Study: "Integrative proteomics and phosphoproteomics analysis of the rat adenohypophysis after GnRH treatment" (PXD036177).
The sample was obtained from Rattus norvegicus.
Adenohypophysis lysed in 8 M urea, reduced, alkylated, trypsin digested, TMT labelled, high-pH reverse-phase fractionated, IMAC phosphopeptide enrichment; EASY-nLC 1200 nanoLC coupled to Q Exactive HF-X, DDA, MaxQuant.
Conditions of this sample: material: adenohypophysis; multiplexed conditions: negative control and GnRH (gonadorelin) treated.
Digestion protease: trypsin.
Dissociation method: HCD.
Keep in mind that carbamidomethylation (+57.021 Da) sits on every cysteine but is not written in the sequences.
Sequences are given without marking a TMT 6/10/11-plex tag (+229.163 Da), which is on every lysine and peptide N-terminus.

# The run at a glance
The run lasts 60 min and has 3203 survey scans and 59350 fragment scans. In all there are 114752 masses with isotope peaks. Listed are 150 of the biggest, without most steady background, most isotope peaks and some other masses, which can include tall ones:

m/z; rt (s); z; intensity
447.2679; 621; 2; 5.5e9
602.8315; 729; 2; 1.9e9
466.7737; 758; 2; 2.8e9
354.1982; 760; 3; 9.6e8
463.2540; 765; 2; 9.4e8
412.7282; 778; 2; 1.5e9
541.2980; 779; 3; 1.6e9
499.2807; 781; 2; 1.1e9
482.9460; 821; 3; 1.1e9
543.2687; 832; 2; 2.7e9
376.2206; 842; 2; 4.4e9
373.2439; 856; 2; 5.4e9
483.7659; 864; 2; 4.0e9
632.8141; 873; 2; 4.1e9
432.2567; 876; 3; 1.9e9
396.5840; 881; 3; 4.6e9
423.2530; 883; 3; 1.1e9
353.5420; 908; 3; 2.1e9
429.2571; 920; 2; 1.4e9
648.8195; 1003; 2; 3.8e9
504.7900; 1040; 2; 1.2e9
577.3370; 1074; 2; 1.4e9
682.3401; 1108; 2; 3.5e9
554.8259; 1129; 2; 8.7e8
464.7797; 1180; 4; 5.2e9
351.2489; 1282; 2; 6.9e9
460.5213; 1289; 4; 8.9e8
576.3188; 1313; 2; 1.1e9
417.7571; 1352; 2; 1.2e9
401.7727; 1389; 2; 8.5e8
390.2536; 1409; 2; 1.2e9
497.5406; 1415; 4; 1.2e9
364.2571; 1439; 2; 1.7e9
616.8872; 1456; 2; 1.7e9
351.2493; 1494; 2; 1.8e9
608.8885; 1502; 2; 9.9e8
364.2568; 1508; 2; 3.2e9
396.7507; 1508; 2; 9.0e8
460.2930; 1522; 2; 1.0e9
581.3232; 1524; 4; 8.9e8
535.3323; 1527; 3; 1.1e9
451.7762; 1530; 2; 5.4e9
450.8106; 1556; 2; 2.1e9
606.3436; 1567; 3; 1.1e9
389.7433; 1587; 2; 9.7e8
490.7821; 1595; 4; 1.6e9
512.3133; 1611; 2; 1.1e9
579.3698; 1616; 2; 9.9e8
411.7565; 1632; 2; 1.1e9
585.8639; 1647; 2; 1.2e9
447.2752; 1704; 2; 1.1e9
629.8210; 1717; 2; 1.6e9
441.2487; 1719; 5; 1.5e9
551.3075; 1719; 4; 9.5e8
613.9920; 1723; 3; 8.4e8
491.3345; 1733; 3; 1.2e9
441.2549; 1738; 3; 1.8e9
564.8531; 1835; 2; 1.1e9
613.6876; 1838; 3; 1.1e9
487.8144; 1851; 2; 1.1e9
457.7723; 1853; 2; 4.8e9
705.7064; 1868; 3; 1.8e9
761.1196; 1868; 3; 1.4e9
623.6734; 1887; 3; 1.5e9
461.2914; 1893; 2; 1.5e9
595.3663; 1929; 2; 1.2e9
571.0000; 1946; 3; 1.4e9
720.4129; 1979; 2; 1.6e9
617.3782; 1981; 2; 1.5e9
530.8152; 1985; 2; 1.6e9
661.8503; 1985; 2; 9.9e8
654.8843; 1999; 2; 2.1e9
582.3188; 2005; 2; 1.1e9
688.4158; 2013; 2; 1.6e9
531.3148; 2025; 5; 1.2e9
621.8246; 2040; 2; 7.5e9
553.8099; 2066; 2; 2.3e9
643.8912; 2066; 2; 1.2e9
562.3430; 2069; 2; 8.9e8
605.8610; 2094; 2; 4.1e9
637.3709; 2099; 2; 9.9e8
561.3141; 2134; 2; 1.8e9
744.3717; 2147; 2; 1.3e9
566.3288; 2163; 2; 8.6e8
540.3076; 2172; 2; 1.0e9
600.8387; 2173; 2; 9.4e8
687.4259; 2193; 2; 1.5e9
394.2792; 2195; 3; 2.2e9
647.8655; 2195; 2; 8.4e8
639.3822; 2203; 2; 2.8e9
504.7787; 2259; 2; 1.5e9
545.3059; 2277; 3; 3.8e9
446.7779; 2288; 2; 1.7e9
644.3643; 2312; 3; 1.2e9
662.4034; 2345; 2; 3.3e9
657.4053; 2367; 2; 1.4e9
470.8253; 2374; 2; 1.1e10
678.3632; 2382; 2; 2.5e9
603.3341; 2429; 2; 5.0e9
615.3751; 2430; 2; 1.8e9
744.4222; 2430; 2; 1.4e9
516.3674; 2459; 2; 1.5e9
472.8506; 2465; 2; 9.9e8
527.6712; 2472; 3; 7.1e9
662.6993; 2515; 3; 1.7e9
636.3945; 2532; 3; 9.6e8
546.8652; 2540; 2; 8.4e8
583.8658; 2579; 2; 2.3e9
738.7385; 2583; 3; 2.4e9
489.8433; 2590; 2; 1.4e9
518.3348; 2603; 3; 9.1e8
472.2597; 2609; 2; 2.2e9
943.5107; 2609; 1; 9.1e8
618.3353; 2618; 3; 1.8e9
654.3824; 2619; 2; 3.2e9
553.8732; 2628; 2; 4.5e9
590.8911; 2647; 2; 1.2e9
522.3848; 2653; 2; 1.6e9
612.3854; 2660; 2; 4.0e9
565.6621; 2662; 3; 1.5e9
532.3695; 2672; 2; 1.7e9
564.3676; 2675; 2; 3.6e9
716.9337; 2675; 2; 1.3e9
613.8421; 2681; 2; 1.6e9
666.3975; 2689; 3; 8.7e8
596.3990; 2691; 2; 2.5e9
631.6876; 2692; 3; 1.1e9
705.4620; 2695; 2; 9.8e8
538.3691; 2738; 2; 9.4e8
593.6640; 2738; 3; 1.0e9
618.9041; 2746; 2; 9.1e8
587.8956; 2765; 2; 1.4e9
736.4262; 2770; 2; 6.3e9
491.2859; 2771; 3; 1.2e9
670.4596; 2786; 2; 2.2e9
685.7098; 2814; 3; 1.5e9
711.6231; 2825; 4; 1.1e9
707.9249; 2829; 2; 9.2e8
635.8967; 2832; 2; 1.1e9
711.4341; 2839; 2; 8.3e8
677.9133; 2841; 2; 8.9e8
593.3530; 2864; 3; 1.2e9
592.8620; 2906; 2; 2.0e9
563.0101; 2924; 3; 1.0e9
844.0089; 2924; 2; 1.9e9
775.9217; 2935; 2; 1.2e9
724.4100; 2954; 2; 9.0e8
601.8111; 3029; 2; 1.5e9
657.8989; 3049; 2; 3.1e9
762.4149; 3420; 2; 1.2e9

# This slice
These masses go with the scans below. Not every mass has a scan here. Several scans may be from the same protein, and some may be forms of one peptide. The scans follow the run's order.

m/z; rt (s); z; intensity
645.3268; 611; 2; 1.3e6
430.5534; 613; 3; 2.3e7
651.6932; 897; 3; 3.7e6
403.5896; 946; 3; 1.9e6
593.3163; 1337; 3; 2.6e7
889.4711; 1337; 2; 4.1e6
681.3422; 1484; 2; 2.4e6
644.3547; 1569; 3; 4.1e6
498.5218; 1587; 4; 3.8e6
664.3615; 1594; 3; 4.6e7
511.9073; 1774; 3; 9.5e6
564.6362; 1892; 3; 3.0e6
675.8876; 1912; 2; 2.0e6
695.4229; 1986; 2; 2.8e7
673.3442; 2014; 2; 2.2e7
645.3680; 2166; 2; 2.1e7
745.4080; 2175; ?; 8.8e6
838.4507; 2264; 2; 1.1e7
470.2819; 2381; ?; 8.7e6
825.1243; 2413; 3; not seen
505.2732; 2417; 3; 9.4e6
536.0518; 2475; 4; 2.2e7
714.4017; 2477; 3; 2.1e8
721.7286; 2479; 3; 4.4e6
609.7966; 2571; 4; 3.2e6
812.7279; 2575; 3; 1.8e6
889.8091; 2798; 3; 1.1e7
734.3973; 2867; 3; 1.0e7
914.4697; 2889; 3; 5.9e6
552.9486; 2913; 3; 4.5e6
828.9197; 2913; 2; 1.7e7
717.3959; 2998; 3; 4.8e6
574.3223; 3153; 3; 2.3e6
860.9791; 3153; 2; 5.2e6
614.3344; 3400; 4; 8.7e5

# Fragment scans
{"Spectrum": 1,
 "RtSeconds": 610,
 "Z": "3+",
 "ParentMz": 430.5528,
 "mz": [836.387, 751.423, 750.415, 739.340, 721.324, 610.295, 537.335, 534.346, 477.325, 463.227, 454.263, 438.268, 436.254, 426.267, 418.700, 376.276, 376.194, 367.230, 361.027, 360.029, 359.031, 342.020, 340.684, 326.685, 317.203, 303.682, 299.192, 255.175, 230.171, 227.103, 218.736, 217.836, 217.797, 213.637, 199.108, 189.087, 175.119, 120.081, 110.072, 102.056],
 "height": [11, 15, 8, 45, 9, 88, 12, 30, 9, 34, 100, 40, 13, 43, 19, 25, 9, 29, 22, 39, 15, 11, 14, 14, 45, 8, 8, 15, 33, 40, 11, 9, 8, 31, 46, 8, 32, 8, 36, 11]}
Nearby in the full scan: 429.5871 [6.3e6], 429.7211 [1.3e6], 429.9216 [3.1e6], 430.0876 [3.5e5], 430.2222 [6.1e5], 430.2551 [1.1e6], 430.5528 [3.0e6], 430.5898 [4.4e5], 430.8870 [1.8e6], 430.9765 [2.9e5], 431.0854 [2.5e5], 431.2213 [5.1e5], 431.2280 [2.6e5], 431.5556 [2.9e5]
Peak labels:
mz,ion
175.119,y1
376.194,y3
463.227,y4
610.295,y5
739.340,y6
836.387,y7
418.700,y7²⁺
317.203,b1
454.263,b2
340.684,b4²⁺
721.324,y6-H2O
436.254,b2-H2O
426.267,a2
199.108,int. PE-CO
227.103,int. PE
102.056,Imm-E
110.072,Imm-H
120.081,Imm-F
230.171,whole tag
Likeliest peptide: SHPEFSSNR - secure

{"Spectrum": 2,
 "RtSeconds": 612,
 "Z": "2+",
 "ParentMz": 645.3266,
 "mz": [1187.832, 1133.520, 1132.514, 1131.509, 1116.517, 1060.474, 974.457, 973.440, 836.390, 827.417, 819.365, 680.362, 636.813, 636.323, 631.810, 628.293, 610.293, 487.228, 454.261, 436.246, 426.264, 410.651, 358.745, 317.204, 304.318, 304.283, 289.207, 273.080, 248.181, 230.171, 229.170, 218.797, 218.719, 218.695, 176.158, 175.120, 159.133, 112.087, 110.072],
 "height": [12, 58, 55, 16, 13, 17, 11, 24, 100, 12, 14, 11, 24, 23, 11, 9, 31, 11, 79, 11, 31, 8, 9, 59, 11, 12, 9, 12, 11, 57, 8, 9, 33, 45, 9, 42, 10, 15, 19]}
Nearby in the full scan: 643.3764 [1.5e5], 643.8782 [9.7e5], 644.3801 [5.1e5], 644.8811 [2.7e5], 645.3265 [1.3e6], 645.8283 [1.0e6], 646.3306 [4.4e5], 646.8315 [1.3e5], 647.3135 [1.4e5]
The same neutral mass as scan 1, in a different charge state and at about the same time. The peaks in common include scan 1's b1, b2, y1, y5 and y7.
Peak labels:
mz,ion
175.120,y1
610.293,y5
836.390,y7
973.440,y8
487.228,y8²⁺
317.204,b1
454.261,b2
680.362,b4
827.417,b5
819.365,y7-NH3
436.246,b2-H2O
289.207,a1
426.264,a2
636.323,precursor-H2O²⁺
636.813,precursor-NH3²⁺
110.072,Imm-H
112.087,Imm-R-NH3
230.171,whole tag
Likeliest peptide: SHPEFSSNR - secure

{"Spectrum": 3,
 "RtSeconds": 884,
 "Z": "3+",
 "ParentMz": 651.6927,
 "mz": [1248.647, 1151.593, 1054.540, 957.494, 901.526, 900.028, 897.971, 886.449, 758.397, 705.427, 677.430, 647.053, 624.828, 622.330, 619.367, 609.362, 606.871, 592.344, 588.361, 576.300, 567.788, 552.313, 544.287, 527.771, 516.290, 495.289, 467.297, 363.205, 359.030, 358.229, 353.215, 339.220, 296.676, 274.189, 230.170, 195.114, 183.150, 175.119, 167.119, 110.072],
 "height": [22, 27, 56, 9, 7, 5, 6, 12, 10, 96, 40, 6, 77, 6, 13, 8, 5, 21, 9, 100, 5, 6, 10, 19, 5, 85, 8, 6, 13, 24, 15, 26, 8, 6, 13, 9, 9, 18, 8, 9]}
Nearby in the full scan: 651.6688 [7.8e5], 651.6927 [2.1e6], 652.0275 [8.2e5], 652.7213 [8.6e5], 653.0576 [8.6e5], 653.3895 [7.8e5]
Peak labels:
mz,ion
175.119,y1
274.189,y2
516.290,y4
758.397,y6
886.449,y7
957.494,y8
1054.540,y9
527.771,y9²⁺
1151.593,y10
576.300,y10²⁺
1248.647,y11
624.828,y11²⁺
358.229,b1
495.289,b2
592.344,b3
296.676,b3²⁺
705.427,b4
353.215,b4²⁺
567.788,y10-NH3²⁺
467.297,a2
677.430,a4
167.119,int. PP-CO
195.114,int. PP
363.205,int. PPPA
110.072,Imm-H
230.170,whole tag
Likeliest peptide: QHPLPPPAQNQNQVR - secure

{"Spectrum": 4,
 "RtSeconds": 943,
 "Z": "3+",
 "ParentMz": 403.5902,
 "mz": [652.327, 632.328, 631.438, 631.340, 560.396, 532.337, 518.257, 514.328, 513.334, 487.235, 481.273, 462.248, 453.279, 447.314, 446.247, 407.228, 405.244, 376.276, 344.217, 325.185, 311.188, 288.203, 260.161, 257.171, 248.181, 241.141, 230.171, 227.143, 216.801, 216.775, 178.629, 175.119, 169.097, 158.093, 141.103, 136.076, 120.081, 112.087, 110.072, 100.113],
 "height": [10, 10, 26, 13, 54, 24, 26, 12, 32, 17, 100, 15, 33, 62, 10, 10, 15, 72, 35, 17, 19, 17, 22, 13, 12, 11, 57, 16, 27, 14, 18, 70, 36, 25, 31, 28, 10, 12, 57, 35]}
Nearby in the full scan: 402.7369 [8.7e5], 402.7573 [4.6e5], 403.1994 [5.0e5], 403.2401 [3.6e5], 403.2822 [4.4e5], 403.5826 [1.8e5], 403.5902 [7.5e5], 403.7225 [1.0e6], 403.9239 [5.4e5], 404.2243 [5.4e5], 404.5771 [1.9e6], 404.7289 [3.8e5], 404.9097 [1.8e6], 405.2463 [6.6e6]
Peak labels:
mz,ion
376.276,y1
447.314,y2
560.396,y3
631.438,y4
344.217,b1
481.273,b2
241.141,b2²⁺
325.185,b4²⁺
453.279,a2
141.103,int. PA-CO
169.097,int. PA
110.072,Imm-H
230.171,whole tag
Likeliest peptide: NHPALAK - secure

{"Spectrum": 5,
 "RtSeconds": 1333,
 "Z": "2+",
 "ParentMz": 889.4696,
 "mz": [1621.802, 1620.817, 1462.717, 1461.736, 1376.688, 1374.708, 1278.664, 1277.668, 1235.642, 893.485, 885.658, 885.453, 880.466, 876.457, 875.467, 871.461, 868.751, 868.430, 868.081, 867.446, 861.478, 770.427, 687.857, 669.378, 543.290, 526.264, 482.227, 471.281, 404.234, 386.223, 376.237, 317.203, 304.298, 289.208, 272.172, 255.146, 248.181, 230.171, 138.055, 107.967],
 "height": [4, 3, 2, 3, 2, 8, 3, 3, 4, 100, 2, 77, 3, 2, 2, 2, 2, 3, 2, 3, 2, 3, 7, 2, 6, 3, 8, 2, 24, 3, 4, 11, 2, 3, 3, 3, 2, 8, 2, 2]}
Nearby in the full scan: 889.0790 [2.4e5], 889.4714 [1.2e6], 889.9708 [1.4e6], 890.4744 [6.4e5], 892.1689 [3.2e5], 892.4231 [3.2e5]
Peak labels:
mz,ion
272.172,y2
543.290,y5
893.485,y9
1374.708,y14
687.857,y14²⁺
1461.736,y15
317.203,b1
404.234,b2
669.378,b5
770.427,b6
885.453,b7
1235.642,b11
255.146,y2-NH3
526.264,y5-NH3
875.467,y9-H2O
876.457,y9-NH3
386.223,b2-H2O
867.446,b7-H2O
289.208,a1
376.237,a2
880.466,precursor-H2O²⁺
482.227,int. PPATD
230.171,whole tag
Likeliest peptide: SSPPATDPGPVPSSPR - secure

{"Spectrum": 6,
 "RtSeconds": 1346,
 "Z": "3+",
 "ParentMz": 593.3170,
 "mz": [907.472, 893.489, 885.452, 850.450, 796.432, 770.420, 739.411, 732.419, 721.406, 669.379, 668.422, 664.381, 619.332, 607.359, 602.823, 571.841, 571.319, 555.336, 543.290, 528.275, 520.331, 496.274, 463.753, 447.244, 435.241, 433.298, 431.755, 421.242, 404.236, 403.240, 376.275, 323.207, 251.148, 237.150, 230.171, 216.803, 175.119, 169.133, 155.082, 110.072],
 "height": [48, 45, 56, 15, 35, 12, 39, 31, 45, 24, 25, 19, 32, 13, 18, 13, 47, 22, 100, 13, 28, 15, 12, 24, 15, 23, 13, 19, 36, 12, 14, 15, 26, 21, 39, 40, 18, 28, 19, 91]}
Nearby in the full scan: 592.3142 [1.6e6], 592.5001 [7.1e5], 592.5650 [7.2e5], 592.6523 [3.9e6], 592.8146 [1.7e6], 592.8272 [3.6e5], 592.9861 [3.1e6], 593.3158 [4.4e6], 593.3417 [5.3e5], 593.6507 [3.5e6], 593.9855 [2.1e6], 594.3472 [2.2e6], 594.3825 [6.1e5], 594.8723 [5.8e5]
Same neutral mass as scan 5, in a different charge state and at about the same time. Recurring here: scan 5's b2, b5, b6, b7, y5 and y9.
Peak labels:
mz,ion
175.119,y1
543.290,y5
739.411,y7
796.432,y8
893.489,y9
447.244,y9²⁺
404.236,b2
669.379,b5
770.420,b6
885.452,b7
721.406,y7-H2O
230.171,whole tag
Likeliest peptide: SSPPATDPGPVPSSPR - secure

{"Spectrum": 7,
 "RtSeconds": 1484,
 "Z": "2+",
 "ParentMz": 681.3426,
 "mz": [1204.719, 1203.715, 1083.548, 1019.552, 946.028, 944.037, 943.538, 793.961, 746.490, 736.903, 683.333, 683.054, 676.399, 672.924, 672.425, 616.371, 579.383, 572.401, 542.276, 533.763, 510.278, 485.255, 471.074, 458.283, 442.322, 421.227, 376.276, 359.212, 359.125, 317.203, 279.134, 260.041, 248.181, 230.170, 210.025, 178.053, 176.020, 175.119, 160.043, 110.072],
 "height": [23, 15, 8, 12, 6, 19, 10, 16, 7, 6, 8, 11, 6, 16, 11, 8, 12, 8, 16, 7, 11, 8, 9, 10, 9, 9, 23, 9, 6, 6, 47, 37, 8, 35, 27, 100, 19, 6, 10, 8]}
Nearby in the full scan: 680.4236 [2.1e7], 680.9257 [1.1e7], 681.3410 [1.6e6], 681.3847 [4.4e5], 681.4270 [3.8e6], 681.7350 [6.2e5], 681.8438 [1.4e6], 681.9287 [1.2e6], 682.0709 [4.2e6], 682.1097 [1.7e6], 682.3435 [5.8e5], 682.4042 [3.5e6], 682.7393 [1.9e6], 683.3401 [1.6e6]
Peak labels:
mz,ion
279.134,y2
442.322,b2
579.383,b3
421.227,b5²⁺
485.255,b6²⁺
1083.548,b7
542.276,b7²⁺
1019.552,b7-CH4SO
533.763,b7-NH3²⁺
110.072,Imm-H
230.170,whole tag
Likeliest peptide: VLHM[Oxidation]DQNPY - secure

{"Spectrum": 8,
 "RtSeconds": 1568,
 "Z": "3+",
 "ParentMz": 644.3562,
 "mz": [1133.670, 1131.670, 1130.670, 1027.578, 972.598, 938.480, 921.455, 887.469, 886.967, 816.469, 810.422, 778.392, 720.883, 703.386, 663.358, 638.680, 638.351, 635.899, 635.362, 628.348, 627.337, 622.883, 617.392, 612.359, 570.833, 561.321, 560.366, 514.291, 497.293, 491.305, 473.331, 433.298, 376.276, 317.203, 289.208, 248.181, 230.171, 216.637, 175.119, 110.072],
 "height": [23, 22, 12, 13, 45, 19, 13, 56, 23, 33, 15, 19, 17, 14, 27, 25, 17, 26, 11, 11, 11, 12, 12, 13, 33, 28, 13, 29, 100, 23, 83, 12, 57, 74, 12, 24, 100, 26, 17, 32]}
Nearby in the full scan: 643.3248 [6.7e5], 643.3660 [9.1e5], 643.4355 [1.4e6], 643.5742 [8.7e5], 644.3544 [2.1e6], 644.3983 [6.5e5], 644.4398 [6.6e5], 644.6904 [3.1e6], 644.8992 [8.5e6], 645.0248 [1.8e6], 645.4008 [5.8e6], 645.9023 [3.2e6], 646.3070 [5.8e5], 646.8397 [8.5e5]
Peak labels:
mz,ion
376.276,y1
491.305,y2
663.358,y4
810.422,y5
938.480,y6
497.293,b4²⁺
561.321,b5²⁺
720.883,b8²⁺
778.392,b9²⁺
921.455,y6-NH3
638.351,precursor-H2O³⁺
638.680,precursor-NH3³⁺
230.171,whole tag
Likeliest peptide: KQYDQFGDDK - secure

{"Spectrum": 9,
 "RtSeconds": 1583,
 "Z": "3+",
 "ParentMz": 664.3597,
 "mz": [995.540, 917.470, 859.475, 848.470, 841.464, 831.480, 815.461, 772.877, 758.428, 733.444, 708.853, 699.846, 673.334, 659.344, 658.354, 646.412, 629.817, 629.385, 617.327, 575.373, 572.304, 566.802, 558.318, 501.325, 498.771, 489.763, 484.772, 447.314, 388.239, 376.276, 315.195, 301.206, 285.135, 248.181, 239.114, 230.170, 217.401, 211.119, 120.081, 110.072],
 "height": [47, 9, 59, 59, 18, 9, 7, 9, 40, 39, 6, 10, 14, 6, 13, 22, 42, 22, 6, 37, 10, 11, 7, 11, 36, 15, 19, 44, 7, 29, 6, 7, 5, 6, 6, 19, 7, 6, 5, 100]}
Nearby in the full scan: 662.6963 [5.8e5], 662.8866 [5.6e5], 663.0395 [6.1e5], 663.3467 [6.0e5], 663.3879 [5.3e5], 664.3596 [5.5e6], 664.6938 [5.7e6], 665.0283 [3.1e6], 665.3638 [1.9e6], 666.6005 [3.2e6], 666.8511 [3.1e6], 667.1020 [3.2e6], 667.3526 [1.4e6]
Peak labels:
mz,ion
376.276,y1
447.314,y2
575.373,y3
646.412,y4
733.444,y5
848.470,y6
995.540,y7
566.802,y8²⁺
617.327,y9²⁺
301.206,b1
388.239,b2
501.325,b3
629.385,b4
758.428,b5
859.475,b6
498.771,b7²⁺
572.304,b8²⁺
629.817,b9²⁺
673.334,b10²⁺
708.853,b11²⁺
772.877,b12²⁺
315.195,y4-NH3²⁺
841.464,b6-H2O
489.763,b7-H2O²⁺
699.846,b11-H2O²⁺
831.480,a6
658.354,precursor-H2O³⁺
211.119,int. TH-CO
239.114,int. TH
285.135,int. HF
110.072,Imm-H
120.081,Imm-F
230.170,whole tag
Likeliest peptide: ASLQETHFDSAQAK - secure

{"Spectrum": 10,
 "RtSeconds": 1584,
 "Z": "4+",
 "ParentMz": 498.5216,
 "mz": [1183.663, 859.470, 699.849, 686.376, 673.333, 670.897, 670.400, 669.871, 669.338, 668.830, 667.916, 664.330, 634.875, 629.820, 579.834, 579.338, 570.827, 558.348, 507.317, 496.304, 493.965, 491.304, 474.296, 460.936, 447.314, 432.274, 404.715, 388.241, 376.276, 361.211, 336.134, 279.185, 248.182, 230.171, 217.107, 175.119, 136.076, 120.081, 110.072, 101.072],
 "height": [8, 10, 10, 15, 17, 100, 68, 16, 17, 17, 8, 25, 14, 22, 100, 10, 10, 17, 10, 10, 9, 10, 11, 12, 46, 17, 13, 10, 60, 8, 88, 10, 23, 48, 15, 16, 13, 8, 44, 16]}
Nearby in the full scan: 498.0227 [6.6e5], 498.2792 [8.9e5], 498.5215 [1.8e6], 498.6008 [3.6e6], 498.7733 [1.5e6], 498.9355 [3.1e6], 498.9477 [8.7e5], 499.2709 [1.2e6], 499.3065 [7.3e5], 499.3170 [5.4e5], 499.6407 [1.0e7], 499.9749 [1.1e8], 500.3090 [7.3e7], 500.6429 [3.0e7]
Same neutral mass as scan 9, at another charge and at about the same time. Recurring here: scan 9's b2, b6, b9²⁺, b10²⁺, y1 and y2.
Peak labels:
mz,ion
376.276,y1
447.314,y2
388.241,b2
859.470,b6
629.820,b9²⁺
673.333,b10²⁺
558.348,y3-NH3
664.330,b10-H2O²⁺
699.849,b11-H2O²⁺
101.072,Imm-Q
110.072,Imm-H
120.081,Imm-F
230.171,whole tag
Likeliest peptide: ASLQETHFDSAQAK - probable

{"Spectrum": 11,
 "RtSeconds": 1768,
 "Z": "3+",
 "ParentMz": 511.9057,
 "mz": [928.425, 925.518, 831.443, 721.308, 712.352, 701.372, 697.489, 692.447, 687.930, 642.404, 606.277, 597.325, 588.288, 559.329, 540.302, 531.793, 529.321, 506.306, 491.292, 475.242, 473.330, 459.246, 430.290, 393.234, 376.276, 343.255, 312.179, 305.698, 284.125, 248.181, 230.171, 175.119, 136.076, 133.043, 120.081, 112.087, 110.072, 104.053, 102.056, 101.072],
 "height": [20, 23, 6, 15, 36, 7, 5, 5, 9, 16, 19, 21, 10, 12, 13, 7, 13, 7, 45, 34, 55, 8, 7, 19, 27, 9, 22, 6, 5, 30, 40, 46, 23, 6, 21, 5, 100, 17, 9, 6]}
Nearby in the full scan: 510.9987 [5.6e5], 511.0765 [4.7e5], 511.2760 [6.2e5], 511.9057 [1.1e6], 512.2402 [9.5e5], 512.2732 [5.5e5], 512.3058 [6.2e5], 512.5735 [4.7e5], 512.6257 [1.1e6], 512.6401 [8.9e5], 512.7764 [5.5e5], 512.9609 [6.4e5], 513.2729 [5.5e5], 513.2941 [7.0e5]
Peak labels:
mz,ion
175.119,y1
312.179,y2
475.242,y3
606.277,y4
721.308,y5
393.234,b1
540.302,b2
597.325,b3
712.352,b4
928.425,b6
104.053,Imm-M
110.072,Imm-H
112.087,Imm-R-NH3
120.081,Imm-F
136.076,Imm-Y
230.171,whole tag
Likeliest peptide: YFGDTDMYHR - secure

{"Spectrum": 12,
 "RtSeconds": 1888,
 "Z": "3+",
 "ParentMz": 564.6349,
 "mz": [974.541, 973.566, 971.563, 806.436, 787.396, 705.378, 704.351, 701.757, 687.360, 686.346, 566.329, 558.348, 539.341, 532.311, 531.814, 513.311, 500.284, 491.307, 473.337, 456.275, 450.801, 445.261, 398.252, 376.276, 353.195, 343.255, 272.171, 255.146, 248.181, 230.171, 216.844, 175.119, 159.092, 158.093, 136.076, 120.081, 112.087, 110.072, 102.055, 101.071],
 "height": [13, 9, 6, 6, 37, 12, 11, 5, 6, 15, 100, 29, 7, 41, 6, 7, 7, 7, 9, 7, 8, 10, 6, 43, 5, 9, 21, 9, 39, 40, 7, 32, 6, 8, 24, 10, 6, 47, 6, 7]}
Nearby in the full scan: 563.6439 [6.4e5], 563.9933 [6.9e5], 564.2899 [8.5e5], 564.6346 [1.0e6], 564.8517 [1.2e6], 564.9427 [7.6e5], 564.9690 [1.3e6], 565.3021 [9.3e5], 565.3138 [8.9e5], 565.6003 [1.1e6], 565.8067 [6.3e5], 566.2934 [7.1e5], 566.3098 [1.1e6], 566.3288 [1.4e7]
Peak labels:
mz,ion
175.119,y1
272.171,y2
500.284,y4
686.346,y6
787.396,y7
445.261,b3
558.348,b4
705.378,b5
806.436,b6
158.093,y1-NH3
255.146,y2-NH3
687.360,b5-H2O
102.055,Imm-E
112.087,Imm-R-NH3
230.171,whole tag
Likeliest peptide: GGTLM[Oxidation]TVTGEVEPR - secure

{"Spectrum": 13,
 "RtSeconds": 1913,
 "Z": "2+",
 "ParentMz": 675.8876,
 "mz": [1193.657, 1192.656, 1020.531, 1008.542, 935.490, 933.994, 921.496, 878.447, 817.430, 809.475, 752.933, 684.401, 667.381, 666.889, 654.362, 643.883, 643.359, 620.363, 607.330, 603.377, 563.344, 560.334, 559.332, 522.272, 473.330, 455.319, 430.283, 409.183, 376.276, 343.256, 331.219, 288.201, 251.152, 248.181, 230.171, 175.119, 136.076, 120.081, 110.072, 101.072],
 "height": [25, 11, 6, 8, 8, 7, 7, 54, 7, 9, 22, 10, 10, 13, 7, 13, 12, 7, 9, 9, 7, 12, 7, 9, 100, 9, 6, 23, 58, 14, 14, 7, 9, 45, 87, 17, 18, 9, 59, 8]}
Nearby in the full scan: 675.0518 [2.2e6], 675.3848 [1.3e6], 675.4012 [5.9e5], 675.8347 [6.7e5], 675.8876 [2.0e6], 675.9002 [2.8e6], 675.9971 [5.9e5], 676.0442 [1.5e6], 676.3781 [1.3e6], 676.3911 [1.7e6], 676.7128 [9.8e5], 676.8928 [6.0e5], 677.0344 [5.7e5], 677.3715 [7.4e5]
Peak labels:
mz,ion
376.276,y1
473.330,y2
331.219,b1
607.330,b3
878.447,b6
455.319,y2-H2O
666.889,precursor-H2O²⁺
667.381,precursor-NH3²⁺
120.081,Imm-F
230.171,whole tag
Likeliest peptide: TFEGVDPK - secure

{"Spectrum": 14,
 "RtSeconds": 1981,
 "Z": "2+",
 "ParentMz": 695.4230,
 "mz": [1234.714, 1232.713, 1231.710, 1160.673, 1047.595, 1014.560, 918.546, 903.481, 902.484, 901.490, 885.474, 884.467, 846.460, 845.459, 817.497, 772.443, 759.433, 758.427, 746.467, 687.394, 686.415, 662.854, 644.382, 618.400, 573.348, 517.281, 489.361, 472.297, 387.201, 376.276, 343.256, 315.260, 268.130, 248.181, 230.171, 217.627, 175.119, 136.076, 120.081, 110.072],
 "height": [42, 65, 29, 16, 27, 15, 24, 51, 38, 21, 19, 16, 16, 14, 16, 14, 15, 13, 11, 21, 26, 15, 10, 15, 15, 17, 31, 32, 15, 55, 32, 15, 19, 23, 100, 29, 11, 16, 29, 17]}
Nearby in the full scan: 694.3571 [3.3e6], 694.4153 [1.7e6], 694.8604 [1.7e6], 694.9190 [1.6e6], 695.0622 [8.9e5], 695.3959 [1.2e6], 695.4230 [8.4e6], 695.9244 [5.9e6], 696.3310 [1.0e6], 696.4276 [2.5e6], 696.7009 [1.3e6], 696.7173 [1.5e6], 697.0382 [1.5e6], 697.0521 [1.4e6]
Peak labels:
mz,ion
376.276,y1
489.361,y2
618.400,y3
746.467,y4
817.497,y5
918.546,y6
1047.595,y7
343.256,b1
472.297,b2
573.348,b3
644.382,b4
772.443,b5
901.490,b6
1014.560,b7
884.467,b6-NH3
315.260,a1
686.415,precursor-H2O²⁺
230.171,whole tag
Likeliest peptide: LETAQELK - secure

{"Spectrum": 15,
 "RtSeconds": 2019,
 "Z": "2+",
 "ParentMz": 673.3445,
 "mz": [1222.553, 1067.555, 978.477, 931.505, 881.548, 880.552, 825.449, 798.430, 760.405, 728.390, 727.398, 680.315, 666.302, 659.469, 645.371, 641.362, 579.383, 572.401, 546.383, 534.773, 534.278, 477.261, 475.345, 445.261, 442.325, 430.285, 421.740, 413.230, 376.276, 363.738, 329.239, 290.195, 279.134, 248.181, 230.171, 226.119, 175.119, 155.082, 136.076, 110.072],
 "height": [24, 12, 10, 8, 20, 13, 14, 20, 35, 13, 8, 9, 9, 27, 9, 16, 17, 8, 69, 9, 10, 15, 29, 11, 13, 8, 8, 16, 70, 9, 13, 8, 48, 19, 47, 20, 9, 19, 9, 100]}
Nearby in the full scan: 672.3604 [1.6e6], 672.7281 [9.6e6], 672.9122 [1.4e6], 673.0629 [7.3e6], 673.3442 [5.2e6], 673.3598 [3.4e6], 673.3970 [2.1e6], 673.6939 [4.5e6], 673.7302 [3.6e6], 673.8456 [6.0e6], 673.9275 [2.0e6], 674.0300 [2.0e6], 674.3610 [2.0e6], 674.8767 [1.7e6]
Against scan 7, the neutral mass is about 16.00 Da lighter. Recurring here: that scan's b2, b3 and y2. Shifted by that mass, divided by the ion's charge: scan 7's b5²⁺ to 413.230, b6²⁺ to 477.261, b7 to 1067.555, b7²⁺ to 534.278.
Peak labels:
mz,ion
279.134,y2
329.239,b1
442.325,b2
579.383,b3
825.449,b5
413.230,b5²⁺
477.261,b6²⁺
1067.555,b7
534.278,b7²⁺
110.072,Imm-H
136.076,Imm-Y
230.171,whole tag
Likeliest peptide: VLHMDQNPY - secure

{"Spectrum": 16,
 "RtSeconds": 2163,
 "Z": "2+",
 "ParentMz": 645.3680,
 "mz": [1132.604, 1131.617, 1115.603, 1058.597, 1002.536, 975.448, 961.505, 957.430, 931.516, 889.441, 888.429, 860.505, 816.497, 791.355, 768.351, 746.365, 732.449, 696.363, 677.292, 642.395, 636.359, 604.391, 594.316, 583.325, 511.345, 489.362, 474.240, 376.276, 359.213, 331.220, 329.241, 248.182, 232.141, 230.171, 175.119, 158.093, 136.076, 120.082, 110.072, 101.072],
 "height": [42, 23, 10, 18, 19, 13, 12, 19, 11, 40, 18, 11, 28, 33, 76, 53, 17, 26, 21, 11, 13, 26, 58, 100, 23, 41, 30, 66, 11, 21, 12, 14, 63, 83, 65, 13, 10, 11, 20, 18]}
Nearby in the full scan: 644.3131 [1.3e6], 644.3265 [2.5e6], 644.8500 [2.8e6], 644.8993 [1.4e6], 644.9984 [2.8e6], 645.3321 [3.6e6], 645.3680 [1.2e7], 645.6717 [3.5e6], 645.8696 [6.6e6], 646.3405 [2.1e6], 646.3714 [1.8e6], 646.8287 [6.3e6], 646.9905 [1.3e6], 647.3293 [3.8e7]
Peak labels:
mz,ion
175.119,y1
816.497,y7
931.516,y8
359.213,b1
474.240,b2
889.441,b6
1002.536,b7
1115.603,b8
158.093,y1-NH3
331.220,a1
636.359,precursor-H2O²⁺
101.072,Imm-Q
230.171,whole tag
Likeliest peptide: EDLSSQLLR - secure

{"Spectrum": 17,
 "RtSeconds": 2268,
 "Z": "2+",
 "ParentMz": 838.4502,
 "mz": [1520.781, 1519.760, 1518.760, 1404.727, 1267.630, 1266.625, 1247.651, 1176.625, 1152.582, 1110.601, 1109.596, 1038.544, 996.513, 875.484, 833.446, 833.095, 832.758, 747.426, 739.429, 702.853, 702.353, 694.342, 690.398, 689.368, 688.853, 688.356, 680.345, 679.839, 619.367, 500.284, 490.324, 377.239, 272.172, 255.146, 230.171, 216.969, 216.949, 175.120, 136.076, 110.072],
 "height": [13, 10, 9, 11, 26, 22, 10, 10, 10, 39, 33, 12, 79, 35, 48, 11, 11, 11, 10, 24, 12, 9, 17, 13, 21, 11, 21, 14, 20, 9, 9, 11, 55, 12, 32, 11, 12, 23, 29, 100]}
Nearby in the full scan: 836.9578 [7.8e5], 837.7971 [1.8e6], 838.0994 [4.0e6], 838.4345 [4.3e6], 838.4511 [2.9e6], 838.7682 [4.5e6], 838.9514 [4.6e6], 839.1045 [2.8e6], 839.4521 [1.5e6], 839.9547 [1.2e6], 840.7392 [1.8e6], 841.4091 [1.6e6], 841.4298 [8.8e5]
Against scan 12, this peptide measures about 16.00 Da lighter. Recurring here: scan 12's y1, y2 and y4.
Peak labels:
mz,ion
175.120,y1
272.172,y2
500.284,y4
1176.625,b10
1404.727,b12
255.146,y2-NH3
230.171,whole tag
Likeliest peptide: GGTLMTVTGEVEPR - uncertain
Apparently also in the isolation window: FIEAGQYNNHLYGTSVQSVR, 3+, precursor 838.10. Ions: b2 490.324, b3 619.367, b5 747.426, y8 833.446, b6 875.484, y9 996.513, b7 1038.544, y10 1109.596

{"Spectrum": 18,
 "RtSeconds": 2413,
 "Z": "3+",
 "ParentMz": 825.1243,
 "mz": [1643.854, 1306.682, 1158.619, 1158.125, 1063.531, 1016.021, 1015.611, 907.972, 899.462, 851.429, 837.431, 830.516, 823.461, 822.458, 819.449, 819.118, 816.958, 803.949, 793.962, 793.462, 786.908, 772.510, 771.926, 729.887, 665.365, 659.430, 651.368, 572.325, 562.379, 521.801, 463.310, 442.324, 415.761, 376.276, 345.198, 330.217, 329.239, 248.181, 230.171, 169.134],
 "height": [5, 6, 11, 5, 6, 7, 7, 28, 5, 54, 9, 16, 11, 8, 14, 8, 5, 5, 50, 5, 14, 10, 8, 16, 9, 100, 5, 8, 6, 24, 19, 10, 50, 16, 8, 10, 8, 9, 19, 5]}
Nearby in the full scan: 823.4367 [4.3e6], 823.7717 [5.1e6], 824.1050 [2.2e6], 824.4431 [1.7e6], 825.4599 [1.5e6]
Peak labels:
mz,ion
376.276,y1
463.310,y2
562.379,y3
659.430,y4
330.217,y4²⁺
772.510,y5
1643.854,y12
830.516,b3
415.761,b3²⁺
521.801,b5²⁺
572.325,b6²⁺
665.365,b7²⁺
729.887,b8²⁺
786.908,b9²⁺
851.429,b10²⁺
907.972,b11²⁺
899.462,b11-NH3²⁺
819.118,precursor-H2O³⁺
819.449,precursor-NH3³⁺
230.171,whole tag
Likeliest peptide: KQDPDTWENELPVSK - secure

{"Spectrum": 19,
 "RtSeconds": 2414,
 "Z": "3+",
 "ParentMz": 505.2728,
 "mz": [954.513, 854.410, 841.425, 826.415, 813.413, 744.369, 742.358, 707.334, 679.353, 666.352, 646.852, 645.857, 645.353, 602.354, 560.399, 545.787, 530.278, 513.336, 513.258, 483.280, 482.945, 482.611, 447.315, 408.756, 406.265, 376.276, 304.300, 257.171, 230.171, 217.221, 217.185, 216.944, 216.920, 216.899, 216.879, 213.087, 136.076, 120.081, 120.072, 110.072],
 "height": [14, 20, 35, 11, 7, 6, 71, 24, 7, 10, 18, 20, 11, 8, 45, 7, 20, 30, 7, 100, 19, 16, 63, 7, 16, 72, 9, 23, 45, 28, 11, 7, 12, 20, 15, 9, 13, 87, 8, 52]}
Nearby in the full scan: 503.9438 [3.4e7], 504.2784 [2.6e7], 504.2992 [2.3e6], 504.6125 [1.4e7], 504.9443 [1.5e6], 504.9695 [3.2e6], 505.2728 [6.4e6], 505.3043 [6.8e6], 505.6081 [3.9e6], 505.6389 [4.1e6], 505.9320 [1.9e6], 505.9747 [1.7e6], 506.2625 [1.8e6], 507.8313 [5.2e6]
Peak labels:
mz,ion
376.276,y1
513.336,y2
257.171,y2²⁺
707.334,b5
854.410,b6
826.415,a6
110.072,Imm-H
120.081,Imm-F
230.171,whole tag
Likeliest peptide: MMTGGFFHK - probable
Apparently also in the isolation window: DQGPDVLLAK, 3+, precursor 505.31. Ions: y2 447.315, b3 530.278, y3 560.399, b5 742.358, b6 841.425, b7 954.513

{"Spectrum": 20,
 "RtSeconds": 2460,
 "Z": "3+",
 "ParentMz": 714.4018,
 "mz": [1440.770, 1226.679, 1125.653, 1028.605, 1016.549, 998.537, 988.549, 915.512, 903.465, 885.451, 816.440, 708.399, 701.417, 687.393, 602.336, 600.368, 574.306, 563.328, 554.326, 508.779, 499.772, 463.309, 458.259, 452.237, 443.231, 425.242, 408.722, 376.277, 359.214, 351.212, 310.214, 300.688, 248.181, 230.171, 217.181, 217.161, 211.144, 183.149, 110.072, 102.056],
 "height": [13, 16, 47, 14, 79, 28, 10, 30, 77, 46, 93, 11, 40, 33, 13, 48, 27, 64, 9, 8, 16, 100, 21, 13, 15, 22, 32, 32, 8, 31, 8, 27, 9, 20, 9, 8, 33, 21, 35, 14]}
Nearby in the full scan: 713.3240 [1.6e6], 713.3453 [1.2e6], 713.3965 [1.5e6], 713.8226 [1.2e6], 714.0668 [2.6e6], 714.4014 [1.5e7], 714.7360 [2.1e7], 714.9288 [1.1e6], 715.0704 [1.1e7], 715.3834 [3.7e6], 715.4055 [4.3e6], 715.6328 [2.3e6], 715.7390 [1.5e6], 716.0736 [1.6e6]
Peak labels:
mz,ion
376.277,y1
463.309,y2
600.368,y3
300.688,y3²⁺
701.417,y4
351.212,y4²⁺
408.722,y5²⁺
915.512,y6
458.259,y6²⁺
1028.605,y7
1125.653,y8
563.328,y8²⁺
359.214,b1
574.306,b3
687.393,b4
816.440,b5
903.465,b6
1016.549,b7
1226.679,b9
1440.770,b11
554.326,y8-H2O²⁺
885.451,b6-H2O
998.537,b7-H2O
988.549,a7
708.399,precursor-H2O³⁺
183.149,int. LP-CO
211.144,int. LP
310.214,int. PLV
425.242,int. PLVD
102.056,Imm-E
110.072,Imm-H
230.171,whole tag
Likeliest peptide: ETNLESLPLVDTHSK - secure

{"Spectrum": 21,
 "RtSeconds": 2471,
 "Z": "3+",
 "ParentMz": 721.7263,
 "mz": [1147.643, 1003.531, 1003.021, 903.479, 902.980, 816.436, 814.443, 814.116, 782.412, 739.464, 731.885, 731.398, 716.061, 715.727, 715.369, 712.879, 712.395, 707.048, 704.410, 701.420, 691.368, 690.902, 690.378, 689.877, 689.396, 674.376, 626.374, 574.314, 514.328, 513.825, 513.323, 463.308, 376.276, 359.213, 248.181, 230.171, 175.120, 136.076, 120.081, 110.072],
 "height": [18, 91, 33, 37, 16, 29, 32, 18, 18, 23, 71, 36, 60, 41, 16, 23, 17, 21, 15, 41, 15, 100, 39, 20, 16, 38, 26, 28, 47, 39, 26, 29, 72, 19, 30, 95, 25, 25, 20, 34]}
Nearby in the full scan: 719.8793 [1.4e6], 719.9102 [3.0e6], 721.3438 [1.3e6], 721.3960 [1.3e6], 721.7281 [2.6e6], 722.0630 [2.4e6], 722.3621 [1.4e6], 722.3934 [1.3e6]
Compared with scan 20, this peptide measures about 21.97 Da heavier. Shared peaks include that scan's b1, b3, b5, b6, y1, y2 and y4. Shifted by that mass: that scan's y8 to 1147.643.
Peak labels:
mz,ion
376.276,y1
463.308,y2
701.420,y4
1147.643,y8
674.376,y10²⁺
902.980,y14²⁺
359.213,b1
574.314,b3
816.436,b5
903.479,b6
715.727,precursor-H2O³⁺
716.061,precursor-NH3³⁺
110.072,Imm-H
230.171,whole tag
Likeliest peptide: ETNLESLPLVDTHSK plus a sodium ion in place of a proton (+21.982 Da), site not determined - probable

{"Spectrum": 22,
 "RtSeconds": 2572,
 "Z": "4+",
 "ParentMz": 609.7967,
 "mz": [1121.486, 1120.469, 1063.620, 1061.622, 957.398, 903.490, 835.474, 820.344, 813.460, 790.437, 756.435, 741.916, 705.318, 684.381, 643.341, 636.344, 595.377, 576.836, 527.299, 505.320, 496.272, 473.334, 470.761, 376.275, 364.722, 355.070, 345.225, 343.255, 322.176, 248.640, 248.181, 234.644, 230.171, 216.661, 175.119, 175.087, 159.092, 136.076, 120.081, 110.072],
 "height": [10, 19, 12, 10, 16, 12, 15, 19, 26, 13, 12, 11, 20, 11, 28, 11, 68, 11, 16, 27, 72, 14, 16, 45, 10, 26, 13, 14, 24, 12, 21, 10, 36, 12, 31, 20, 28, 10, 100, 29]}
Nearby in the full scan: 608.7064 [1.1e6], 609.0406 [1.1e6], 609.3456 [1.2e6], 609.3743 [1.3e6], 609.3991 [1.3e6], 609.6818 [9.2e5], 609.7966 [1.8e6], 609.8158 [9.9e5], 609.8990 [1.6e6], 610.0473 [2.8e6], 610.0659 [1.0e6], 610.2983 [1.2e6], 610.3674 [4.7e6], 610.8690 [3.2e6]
Peak labels:
mz,ion
175.119,y1
705.318,y6
820.344,y7
957.398,y8
1120.469,y9
496.272,b2
248.640,b2²⁺
643.341,b3
322.176,b3²⁺
903.490,b5
110.072,Imm-H
120.081,Imm-F
136.076,Imm-Y
159.092,Imm-W
230.171,whole tag
Likeliest peptide: EHFIFWQVYHDSEEGQR - secure

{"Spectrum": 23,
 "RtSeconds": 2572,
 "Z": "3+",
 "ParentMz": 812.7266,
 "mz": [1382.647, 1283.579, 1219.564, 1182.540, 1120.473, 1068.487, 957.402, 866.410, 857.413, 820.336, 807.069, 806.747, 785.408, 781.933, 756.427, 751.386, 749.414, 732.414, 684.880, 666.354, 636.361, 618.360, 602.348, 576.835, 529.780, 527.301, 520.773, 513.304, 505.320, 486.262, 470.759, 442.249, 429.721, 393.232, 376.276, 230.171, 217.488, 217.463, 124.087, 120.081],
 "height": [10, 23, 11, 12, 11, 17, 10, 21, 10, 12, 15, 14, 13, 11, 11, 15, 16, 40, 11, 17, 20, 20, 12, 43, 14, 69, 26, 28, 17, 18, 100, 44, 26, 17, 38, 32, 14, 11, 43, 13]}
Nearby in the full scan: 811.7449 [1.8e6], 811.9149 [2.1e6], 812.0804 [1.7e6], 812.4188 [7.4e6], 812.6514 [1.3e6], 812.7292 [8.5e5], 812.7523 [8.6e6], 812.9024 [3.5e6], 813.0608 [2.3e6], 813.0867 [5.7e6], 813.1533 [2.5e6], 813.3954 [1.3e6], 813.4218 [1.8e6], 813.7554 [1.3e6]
Same neutral mass as scan 22, at another charge and at about the same time. Recurring here: scan 22's y7, y8 and y9.
Peak labels:
mz,ion
820.336,y7
957.402,y8
1120.473,y9
756.427,b4
857.413,b11-H2O²⁺
120.081,Imm-F
230.171,whole tag
Likeliest peptide: EHFIFWQVYHDSEEGQR - probable

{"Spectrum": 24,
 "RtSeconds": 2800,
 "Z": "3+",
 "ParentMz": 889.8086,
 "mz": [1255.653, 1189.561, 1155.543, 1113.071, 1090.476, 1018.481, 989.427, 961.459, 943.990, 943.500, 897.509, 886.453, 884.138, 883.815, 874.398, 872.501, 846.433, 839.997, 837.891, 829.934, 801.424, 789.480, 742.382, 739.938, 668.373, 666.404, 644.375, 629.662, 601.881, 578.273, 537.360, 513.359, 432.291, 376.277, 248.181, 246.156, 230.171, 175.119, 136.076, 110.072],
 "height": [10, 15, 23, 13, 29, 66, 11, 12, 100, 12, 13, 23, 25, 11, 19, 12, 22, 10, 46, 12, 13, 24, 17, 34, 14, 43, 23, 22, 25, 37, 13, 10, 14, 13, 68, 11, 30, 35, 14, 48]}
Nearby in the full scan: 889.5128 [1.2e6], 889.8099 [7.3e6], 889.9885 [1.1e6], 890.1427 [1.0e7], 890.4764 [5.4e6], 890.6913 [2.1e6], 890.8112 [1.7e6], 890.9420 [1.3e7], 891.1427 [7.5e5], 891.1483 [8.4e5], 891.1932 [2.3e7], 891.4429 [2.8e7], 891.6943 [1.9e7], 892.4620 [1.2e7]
Peak labels:
mz,ion
175.119,y1
246.156,y2
874.398,y7
989.427,y8
1090.476,y9
432.291,b3²⁺
537.360,b5²⁺
601.881,b6²⁺
666.404,b7²⁺
739.938,b8²⁺
839.997,b10²⁺
897.509,b11²⁺
884.138,precursor-NH3³⁺
136.076,Imm-Y
230.171,whole tag
Likeliest peptide: LKYPLEEFVTDNQQEEAR - secure

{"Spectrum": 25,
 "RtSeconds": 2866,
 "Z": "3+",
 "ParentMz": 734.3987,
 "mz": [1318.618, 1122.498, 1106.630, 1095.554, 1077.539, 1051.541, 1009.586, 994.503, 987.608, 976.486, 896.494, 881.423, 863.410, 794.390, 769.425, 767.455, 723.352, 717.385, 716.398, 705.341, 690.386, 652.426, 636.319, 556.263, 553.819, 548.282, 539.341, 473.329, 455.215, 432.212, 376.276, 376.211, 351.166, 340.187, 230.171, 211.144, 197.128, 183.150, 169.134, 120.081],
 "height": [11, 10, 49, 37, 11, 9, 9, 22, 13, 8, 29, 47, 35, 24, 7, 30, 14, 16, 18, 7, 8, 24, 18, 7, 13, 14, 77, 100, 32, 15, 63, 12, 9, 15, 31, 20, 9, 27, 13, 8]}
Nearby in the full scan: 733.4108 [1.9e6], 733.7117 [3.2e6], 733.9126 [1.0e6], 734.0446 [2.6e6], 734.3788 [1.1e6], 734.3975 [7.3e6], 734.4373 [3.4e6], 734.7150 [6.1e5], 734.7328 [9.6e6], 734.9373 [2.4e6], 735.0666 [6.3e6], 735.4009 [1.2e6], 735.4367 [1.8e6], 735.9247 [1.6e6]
Peak labels:
mz,ion
376.276,y1
539.341,y2
652.426,y3
767.455,y4
896.494,y5
1009.586,y6
1106.630,y7
553.819,y7²⁺
636.319,b4
723.352,b5
794.390,b6
881.423,b7
994.503,b8
1095.554,b9
705.341,b5-H2O
863.410,b7-H2O
976.486,b8-H2O
1077.539,b9-H2O
183.150,int. PL-CO
211.144,int. PL
340.187,int. PLE
455.215,int. PLED
230.171,whole tag
Likeliest peptide: YGGESASITPLEDLYK - secure

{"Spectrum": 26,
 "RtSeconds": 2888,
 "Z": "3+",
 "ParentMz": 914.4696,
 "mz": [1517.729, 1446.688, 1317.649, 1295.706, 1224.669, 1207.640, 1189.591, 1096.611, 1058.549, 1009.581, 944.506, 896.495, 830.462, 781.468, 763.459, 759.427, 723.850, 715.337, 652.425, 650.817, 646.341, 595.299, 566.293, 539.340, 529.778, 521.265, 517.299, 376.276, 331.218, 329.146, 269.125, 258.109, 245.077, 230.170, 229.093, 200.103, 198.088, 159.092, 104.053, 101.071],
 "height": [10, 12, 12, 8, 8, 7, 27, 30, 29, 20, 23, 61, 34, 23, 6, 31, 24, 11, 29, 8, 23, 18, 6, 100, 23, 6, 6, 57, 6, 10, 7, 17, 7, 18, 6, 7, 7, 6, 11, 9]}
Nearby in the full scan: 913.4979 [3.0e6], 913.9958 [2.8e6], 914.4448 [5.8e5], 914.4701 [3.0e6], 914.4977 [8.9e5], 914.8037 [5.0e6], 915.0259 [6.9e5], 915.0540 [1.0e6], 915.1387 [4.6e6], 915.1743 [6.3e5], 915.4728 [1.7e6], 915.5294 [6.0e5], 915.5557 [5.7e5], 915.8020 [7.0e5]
Peak labels:
mz,ion
376.276,y1
539.340,y2
652.425,y3
781.468,y4
896.495,y5
1009.581,y6
1096.611,y7
1224.669,y8
1295.706,y9
331.218,b1
517.299,b2
646.341,b3
759.427,b4
830.462,b5
944.506,b6
1058.549,b7
1189.591,b8
1317.649,b9
1446.688,b10
1517.729,b11
763.459,y4-H2O
1207.640,y8-NH3
200.103,int. AQ
229.093,int. NN
245.077,int. DE
258.109,int. QE
329.146,int. QEA
101.071,Imm-Q
104.053,Imm-M
159.092,Imm-W
230.170,whole tag
Likeliest peptide: TWELANNMQEAQSIDEIYK - secure

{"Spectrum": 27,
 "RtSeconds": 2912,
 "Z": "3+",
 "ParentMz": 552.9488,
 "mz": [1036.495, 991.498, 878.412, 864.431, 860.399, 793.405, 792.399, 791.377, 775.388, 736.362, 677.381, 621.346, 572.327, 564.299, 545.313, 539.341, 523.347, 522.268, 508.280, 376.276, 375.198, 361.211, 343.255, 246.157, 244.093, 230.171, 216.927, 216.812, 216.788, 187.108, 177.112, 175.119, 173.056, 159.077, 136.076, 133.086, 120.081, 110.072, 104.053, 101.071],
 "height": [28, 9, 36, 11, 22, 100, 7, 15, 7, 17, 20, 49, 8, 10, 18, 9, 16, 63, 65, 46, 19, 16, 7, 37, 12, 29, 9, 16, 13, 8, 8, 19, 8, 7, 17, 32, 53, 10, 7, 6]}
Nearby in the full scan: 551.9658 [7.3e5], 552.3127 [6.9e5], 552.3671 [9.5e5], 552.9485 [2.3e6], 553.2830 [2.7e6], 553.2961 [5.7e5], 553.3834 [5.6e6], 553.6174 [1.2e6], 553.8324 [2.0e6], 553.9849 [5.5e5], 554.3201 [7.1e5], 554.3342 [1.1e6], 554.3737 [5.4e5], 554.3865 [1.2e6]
Peak labels:
mz,ion
175.119,y1
246.157,y2
375.198,y3
522.268,y4
621.346,y5
736.362,y6
864.431,y8
361.211,b1
508.280,b2
793.405,b5
1036.495,b8
775.388,b5-H2O
173.056,int. GD
244.093,int. GDA
104.053,Imm-M
120.081,Imm-F
230.171,whole tag
Likeliest peptide: MFLGDAGDVFEAR - secure

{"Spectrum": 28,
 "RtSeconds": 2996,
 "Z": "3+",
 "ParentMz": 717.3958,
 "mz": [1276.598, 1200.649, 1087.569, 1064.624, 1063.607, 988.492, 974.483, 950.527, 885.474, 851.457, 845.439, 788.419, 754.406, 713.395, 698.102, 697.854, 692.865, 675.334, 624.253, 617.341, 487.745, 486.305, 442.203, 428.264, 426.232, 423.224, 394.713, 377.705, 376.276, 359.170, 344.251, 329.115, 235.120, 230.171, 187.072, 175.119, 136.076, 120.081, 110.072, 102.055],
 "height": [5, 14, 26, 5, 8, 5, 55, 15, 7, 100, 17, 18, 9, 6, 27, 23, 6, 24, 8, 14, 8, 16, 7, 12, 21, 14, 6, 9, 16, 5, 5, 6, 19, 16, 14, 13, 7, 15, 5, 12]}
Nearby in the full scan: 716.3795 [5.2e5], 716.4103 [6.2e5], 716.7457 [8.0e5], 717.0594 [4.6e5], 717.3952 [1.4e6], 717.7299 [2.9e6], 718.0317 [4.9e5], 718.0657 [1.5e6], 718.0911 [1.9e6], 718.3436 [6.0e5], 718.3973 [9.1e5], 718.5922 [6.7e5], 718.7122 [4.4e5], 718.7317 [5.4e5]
Peak labels:
mz,ion
175.119,y1
486.305,y4
617.341,y5
754.406,y6
377.705,y6²⁺
851.457,y7
426.232,y7²⁺
950.527,y8
1063.607,y9
675.334,b5
788.419,b6
845.439,b7
974.483,b8
1087.569,b9
1200.649,b10
187.072,int. GE
235.120,int. PH
102.055,Imm-E
110.072,Imm-H
230.171,whole tag
Likeliest peptide: MAAGDLGELLVPHMPTIR - secure

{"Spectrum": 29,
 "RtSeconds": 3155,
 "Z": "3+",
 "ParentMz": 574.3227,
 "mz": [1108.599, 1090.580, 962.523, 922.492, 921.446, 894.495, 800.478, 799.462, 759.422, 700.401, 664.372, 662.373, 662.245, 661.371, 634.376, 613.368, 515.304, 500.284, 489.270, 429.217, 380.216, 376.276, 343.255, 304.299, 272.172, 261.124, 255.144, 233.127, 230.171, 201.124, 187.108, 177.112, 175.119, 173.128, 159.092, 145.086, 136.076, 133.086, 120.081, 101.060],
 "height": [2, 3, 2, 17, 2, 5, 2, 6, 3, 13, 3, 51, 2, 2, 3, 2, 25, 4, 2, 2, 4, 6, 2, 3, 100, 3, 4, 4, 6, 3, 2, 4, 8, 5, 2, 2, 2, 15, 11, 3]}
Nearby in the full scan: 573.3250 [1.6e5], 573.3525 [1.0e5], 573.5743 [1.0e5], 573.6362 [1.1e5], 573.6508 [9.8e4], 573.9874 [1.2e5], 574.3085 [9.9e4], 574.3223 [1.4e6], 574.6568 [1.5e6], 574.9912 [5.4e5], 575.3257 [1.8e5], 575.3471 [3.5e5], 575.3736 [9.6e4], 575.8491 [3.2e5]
Peak labels:
mz,ion
175.119,y1
272.172,y2
500.284,y4
613.368,y5
700.401,y6
799.462,y7
962.523,y8
343.255,b1
515.304,b3
662.373,b4
759.422,b5
922.492,b6
1108.599,b8
255.144,y2-NH3
1090.580,b8-H2O
634.376,a4
894.495,a6
173.128,int. SI-CO
187.108,int. VS
201.124,int. SI
233.127,int. PY-CO
261.124,int. PY
120.081,Imm-F
136.076,Imm-Y
230.171,whole tag
Likeliest peptide: LGDFPYVSILDPR - secure

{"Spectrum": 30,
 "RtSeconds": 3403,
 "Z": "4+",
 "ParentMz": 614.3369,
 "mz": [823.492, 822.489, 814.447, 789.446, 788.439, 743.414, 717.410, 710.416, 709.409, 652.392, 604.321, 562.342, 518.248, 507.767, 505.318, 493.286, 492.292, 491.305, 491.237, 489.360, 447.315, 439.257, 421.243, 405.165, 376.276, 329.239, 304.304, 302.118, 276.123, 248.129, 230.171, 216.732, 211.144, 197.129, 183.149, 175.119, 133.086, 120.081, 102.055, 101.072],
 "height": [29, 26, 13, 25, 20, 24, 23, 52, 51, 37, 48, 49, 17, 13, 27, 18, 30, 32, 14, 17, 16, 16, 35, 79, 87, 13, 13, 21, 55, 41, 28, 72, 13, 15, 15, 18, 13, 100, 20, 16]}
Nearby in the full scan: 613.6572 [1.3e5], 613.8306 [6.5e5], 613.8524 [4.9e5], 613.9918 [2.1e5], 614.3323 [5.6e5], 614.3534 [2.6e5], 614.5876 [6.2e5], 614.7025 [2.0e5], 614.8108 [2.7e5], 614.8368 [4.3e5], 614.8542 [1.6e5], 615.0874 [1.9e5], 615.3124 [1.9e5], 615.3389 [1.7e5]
Peak labels:
mz,ion
376.276,y1
505.318,y2
652.392,y3
822.489,y5
329.239,b1
743.414,b5
814.447,b6
102.055,Imm-E
120.081,Imm-F
230.171,whole tag
Likeliest peptide: VPSTEAEALASSLM[Oxidation]GLFEK - probable

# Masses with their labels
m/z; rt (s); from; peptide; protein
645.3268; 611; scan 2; SHPEFSSNR; Usp13
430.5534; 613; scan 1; SHPEFSSNR; Usp13
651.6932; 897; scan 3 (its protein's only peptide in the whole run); QHPLPPPAQNQNQVR; Zyx (rests on one peptide)
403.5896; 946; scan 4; NHPALAK; Abat
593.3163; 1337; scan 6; SSPPATDPGPVPSSPR; Ubxn1
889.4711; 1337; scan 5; SSPPATDPGPVPSSPR; Ubxn1
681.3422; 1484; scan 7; VLHM[Oxidation]DQNPY; Gdi2
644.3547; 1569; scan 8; KQYDQFGDDK; Dnajb12
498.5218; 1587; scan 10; ASLQETHFDSAQAK; Ubxn7
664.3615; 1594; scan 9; ASLQETHFDSAQAK; Ubxn7
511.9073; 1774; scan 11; YFGDTDMYHR; Dnajb12
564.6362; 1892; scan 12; GGTLM[Oxidation]TVTGEVEPR; Cstf2
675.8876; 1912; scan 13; TFEGVDPK; Gdi2
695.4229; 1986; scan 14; LETAQELK; Nup58
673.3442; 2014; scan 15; VLHMDQNPY; Gdi2
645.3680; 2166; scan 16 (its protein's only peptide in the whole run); EDLSSQLLR; Golga1 (rests on one peptide)
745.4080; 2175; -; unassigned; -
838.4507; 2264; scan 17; GGTLMTVTGEVEPR (uncertain); Cstf2, if the peptide is right
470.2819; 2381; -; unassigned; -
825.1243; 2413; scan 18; KQDPDTWENELPVSK; Usp13
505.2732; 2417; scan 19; MMTGGFFHK; Abat
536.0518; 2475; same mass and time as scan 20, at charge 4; ETNLESLPLVDTHSK; Vim
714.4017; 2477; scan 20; ETNLESLPLVDTHSK; Vim
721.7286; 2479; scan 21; ETNLESLPLVDTHSK + a sodium ion in place of a proton (+21.982 Da) (site open); Vim
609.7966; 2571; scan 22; EHFIFWQVYHDSEEGQR; Ubxn7
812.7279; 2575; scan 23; EHFIFWQVYHDSEEGQR; Ubxn7
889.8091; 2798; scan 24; LKYPLEEFVTDNQQEEAR; Abat
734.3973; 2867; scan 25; YGGESASITPLEDLYK; Gdi2
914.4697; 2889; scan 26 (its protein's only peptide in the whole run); TWELANNMQEAQSIDEIYK; Cops5 (rests on one peptide)
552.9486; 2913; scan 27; MFLGDAGDVFEAR; Nup58
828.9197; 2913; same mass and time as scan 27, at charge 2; MFLGDAGDVFEAR; Nup58
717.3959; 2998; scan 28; MAAGDLGELLVPHMPTIR; Usp13
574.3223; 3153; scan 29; LGDFPYVSILDPR; Ubxn7
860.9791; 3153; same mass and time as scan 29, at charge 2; LGDFPYVSILDPR; Ubxn7
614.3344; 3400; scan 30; VPSTEAEALASSLM[Oxidation]GLFEK; Gdi2

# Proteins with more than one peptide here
- Scans 1, 2, 18 and 28: 3 peptides of Ubiquitin carboxyl-terminal hydrolase (Usp13, D3ZDI9). These scans cover residues 17-34, 174-188 and 434-442 of its 858 residues.
- Scans 4, 19 and 24: 3 peptides of 4-aminobutyrate aminotransferase, mitochondrial (Abat, P50554). These scans cover residues 108-114, 251-268 and 359-367 of its 500 residues.
- Scans 7, 13, 15, 25 and 30: 4 peptides of Rab GDP dissociation inhibitor beta (Gdi2, P50399). These scans cover residues 30-54, 119-137 and 157-164 of its 445 residues.
- Scans 8 and 11: 2 peptides of DnaJ (Hsp40) homolog, subfamily B, member 12 (Dnajb12, Q5FVC4). These scans cover residues 169-178 and 346-355 of its 378 residues.
- Scans 9, 10, 22, 23 and 29: 3 peptides of UBX domain-containing protein 7 (Ubxn7, A6IRS3). These scans cover residues 200-216, 223-235 and 297-310 of its 490 residues.
- Scans 14 and 27: 2 peptides of Nucleoporin p58/p45 (Nup58, P70581). These scans cover residues 299-306 and 409-421 of its 585 residues.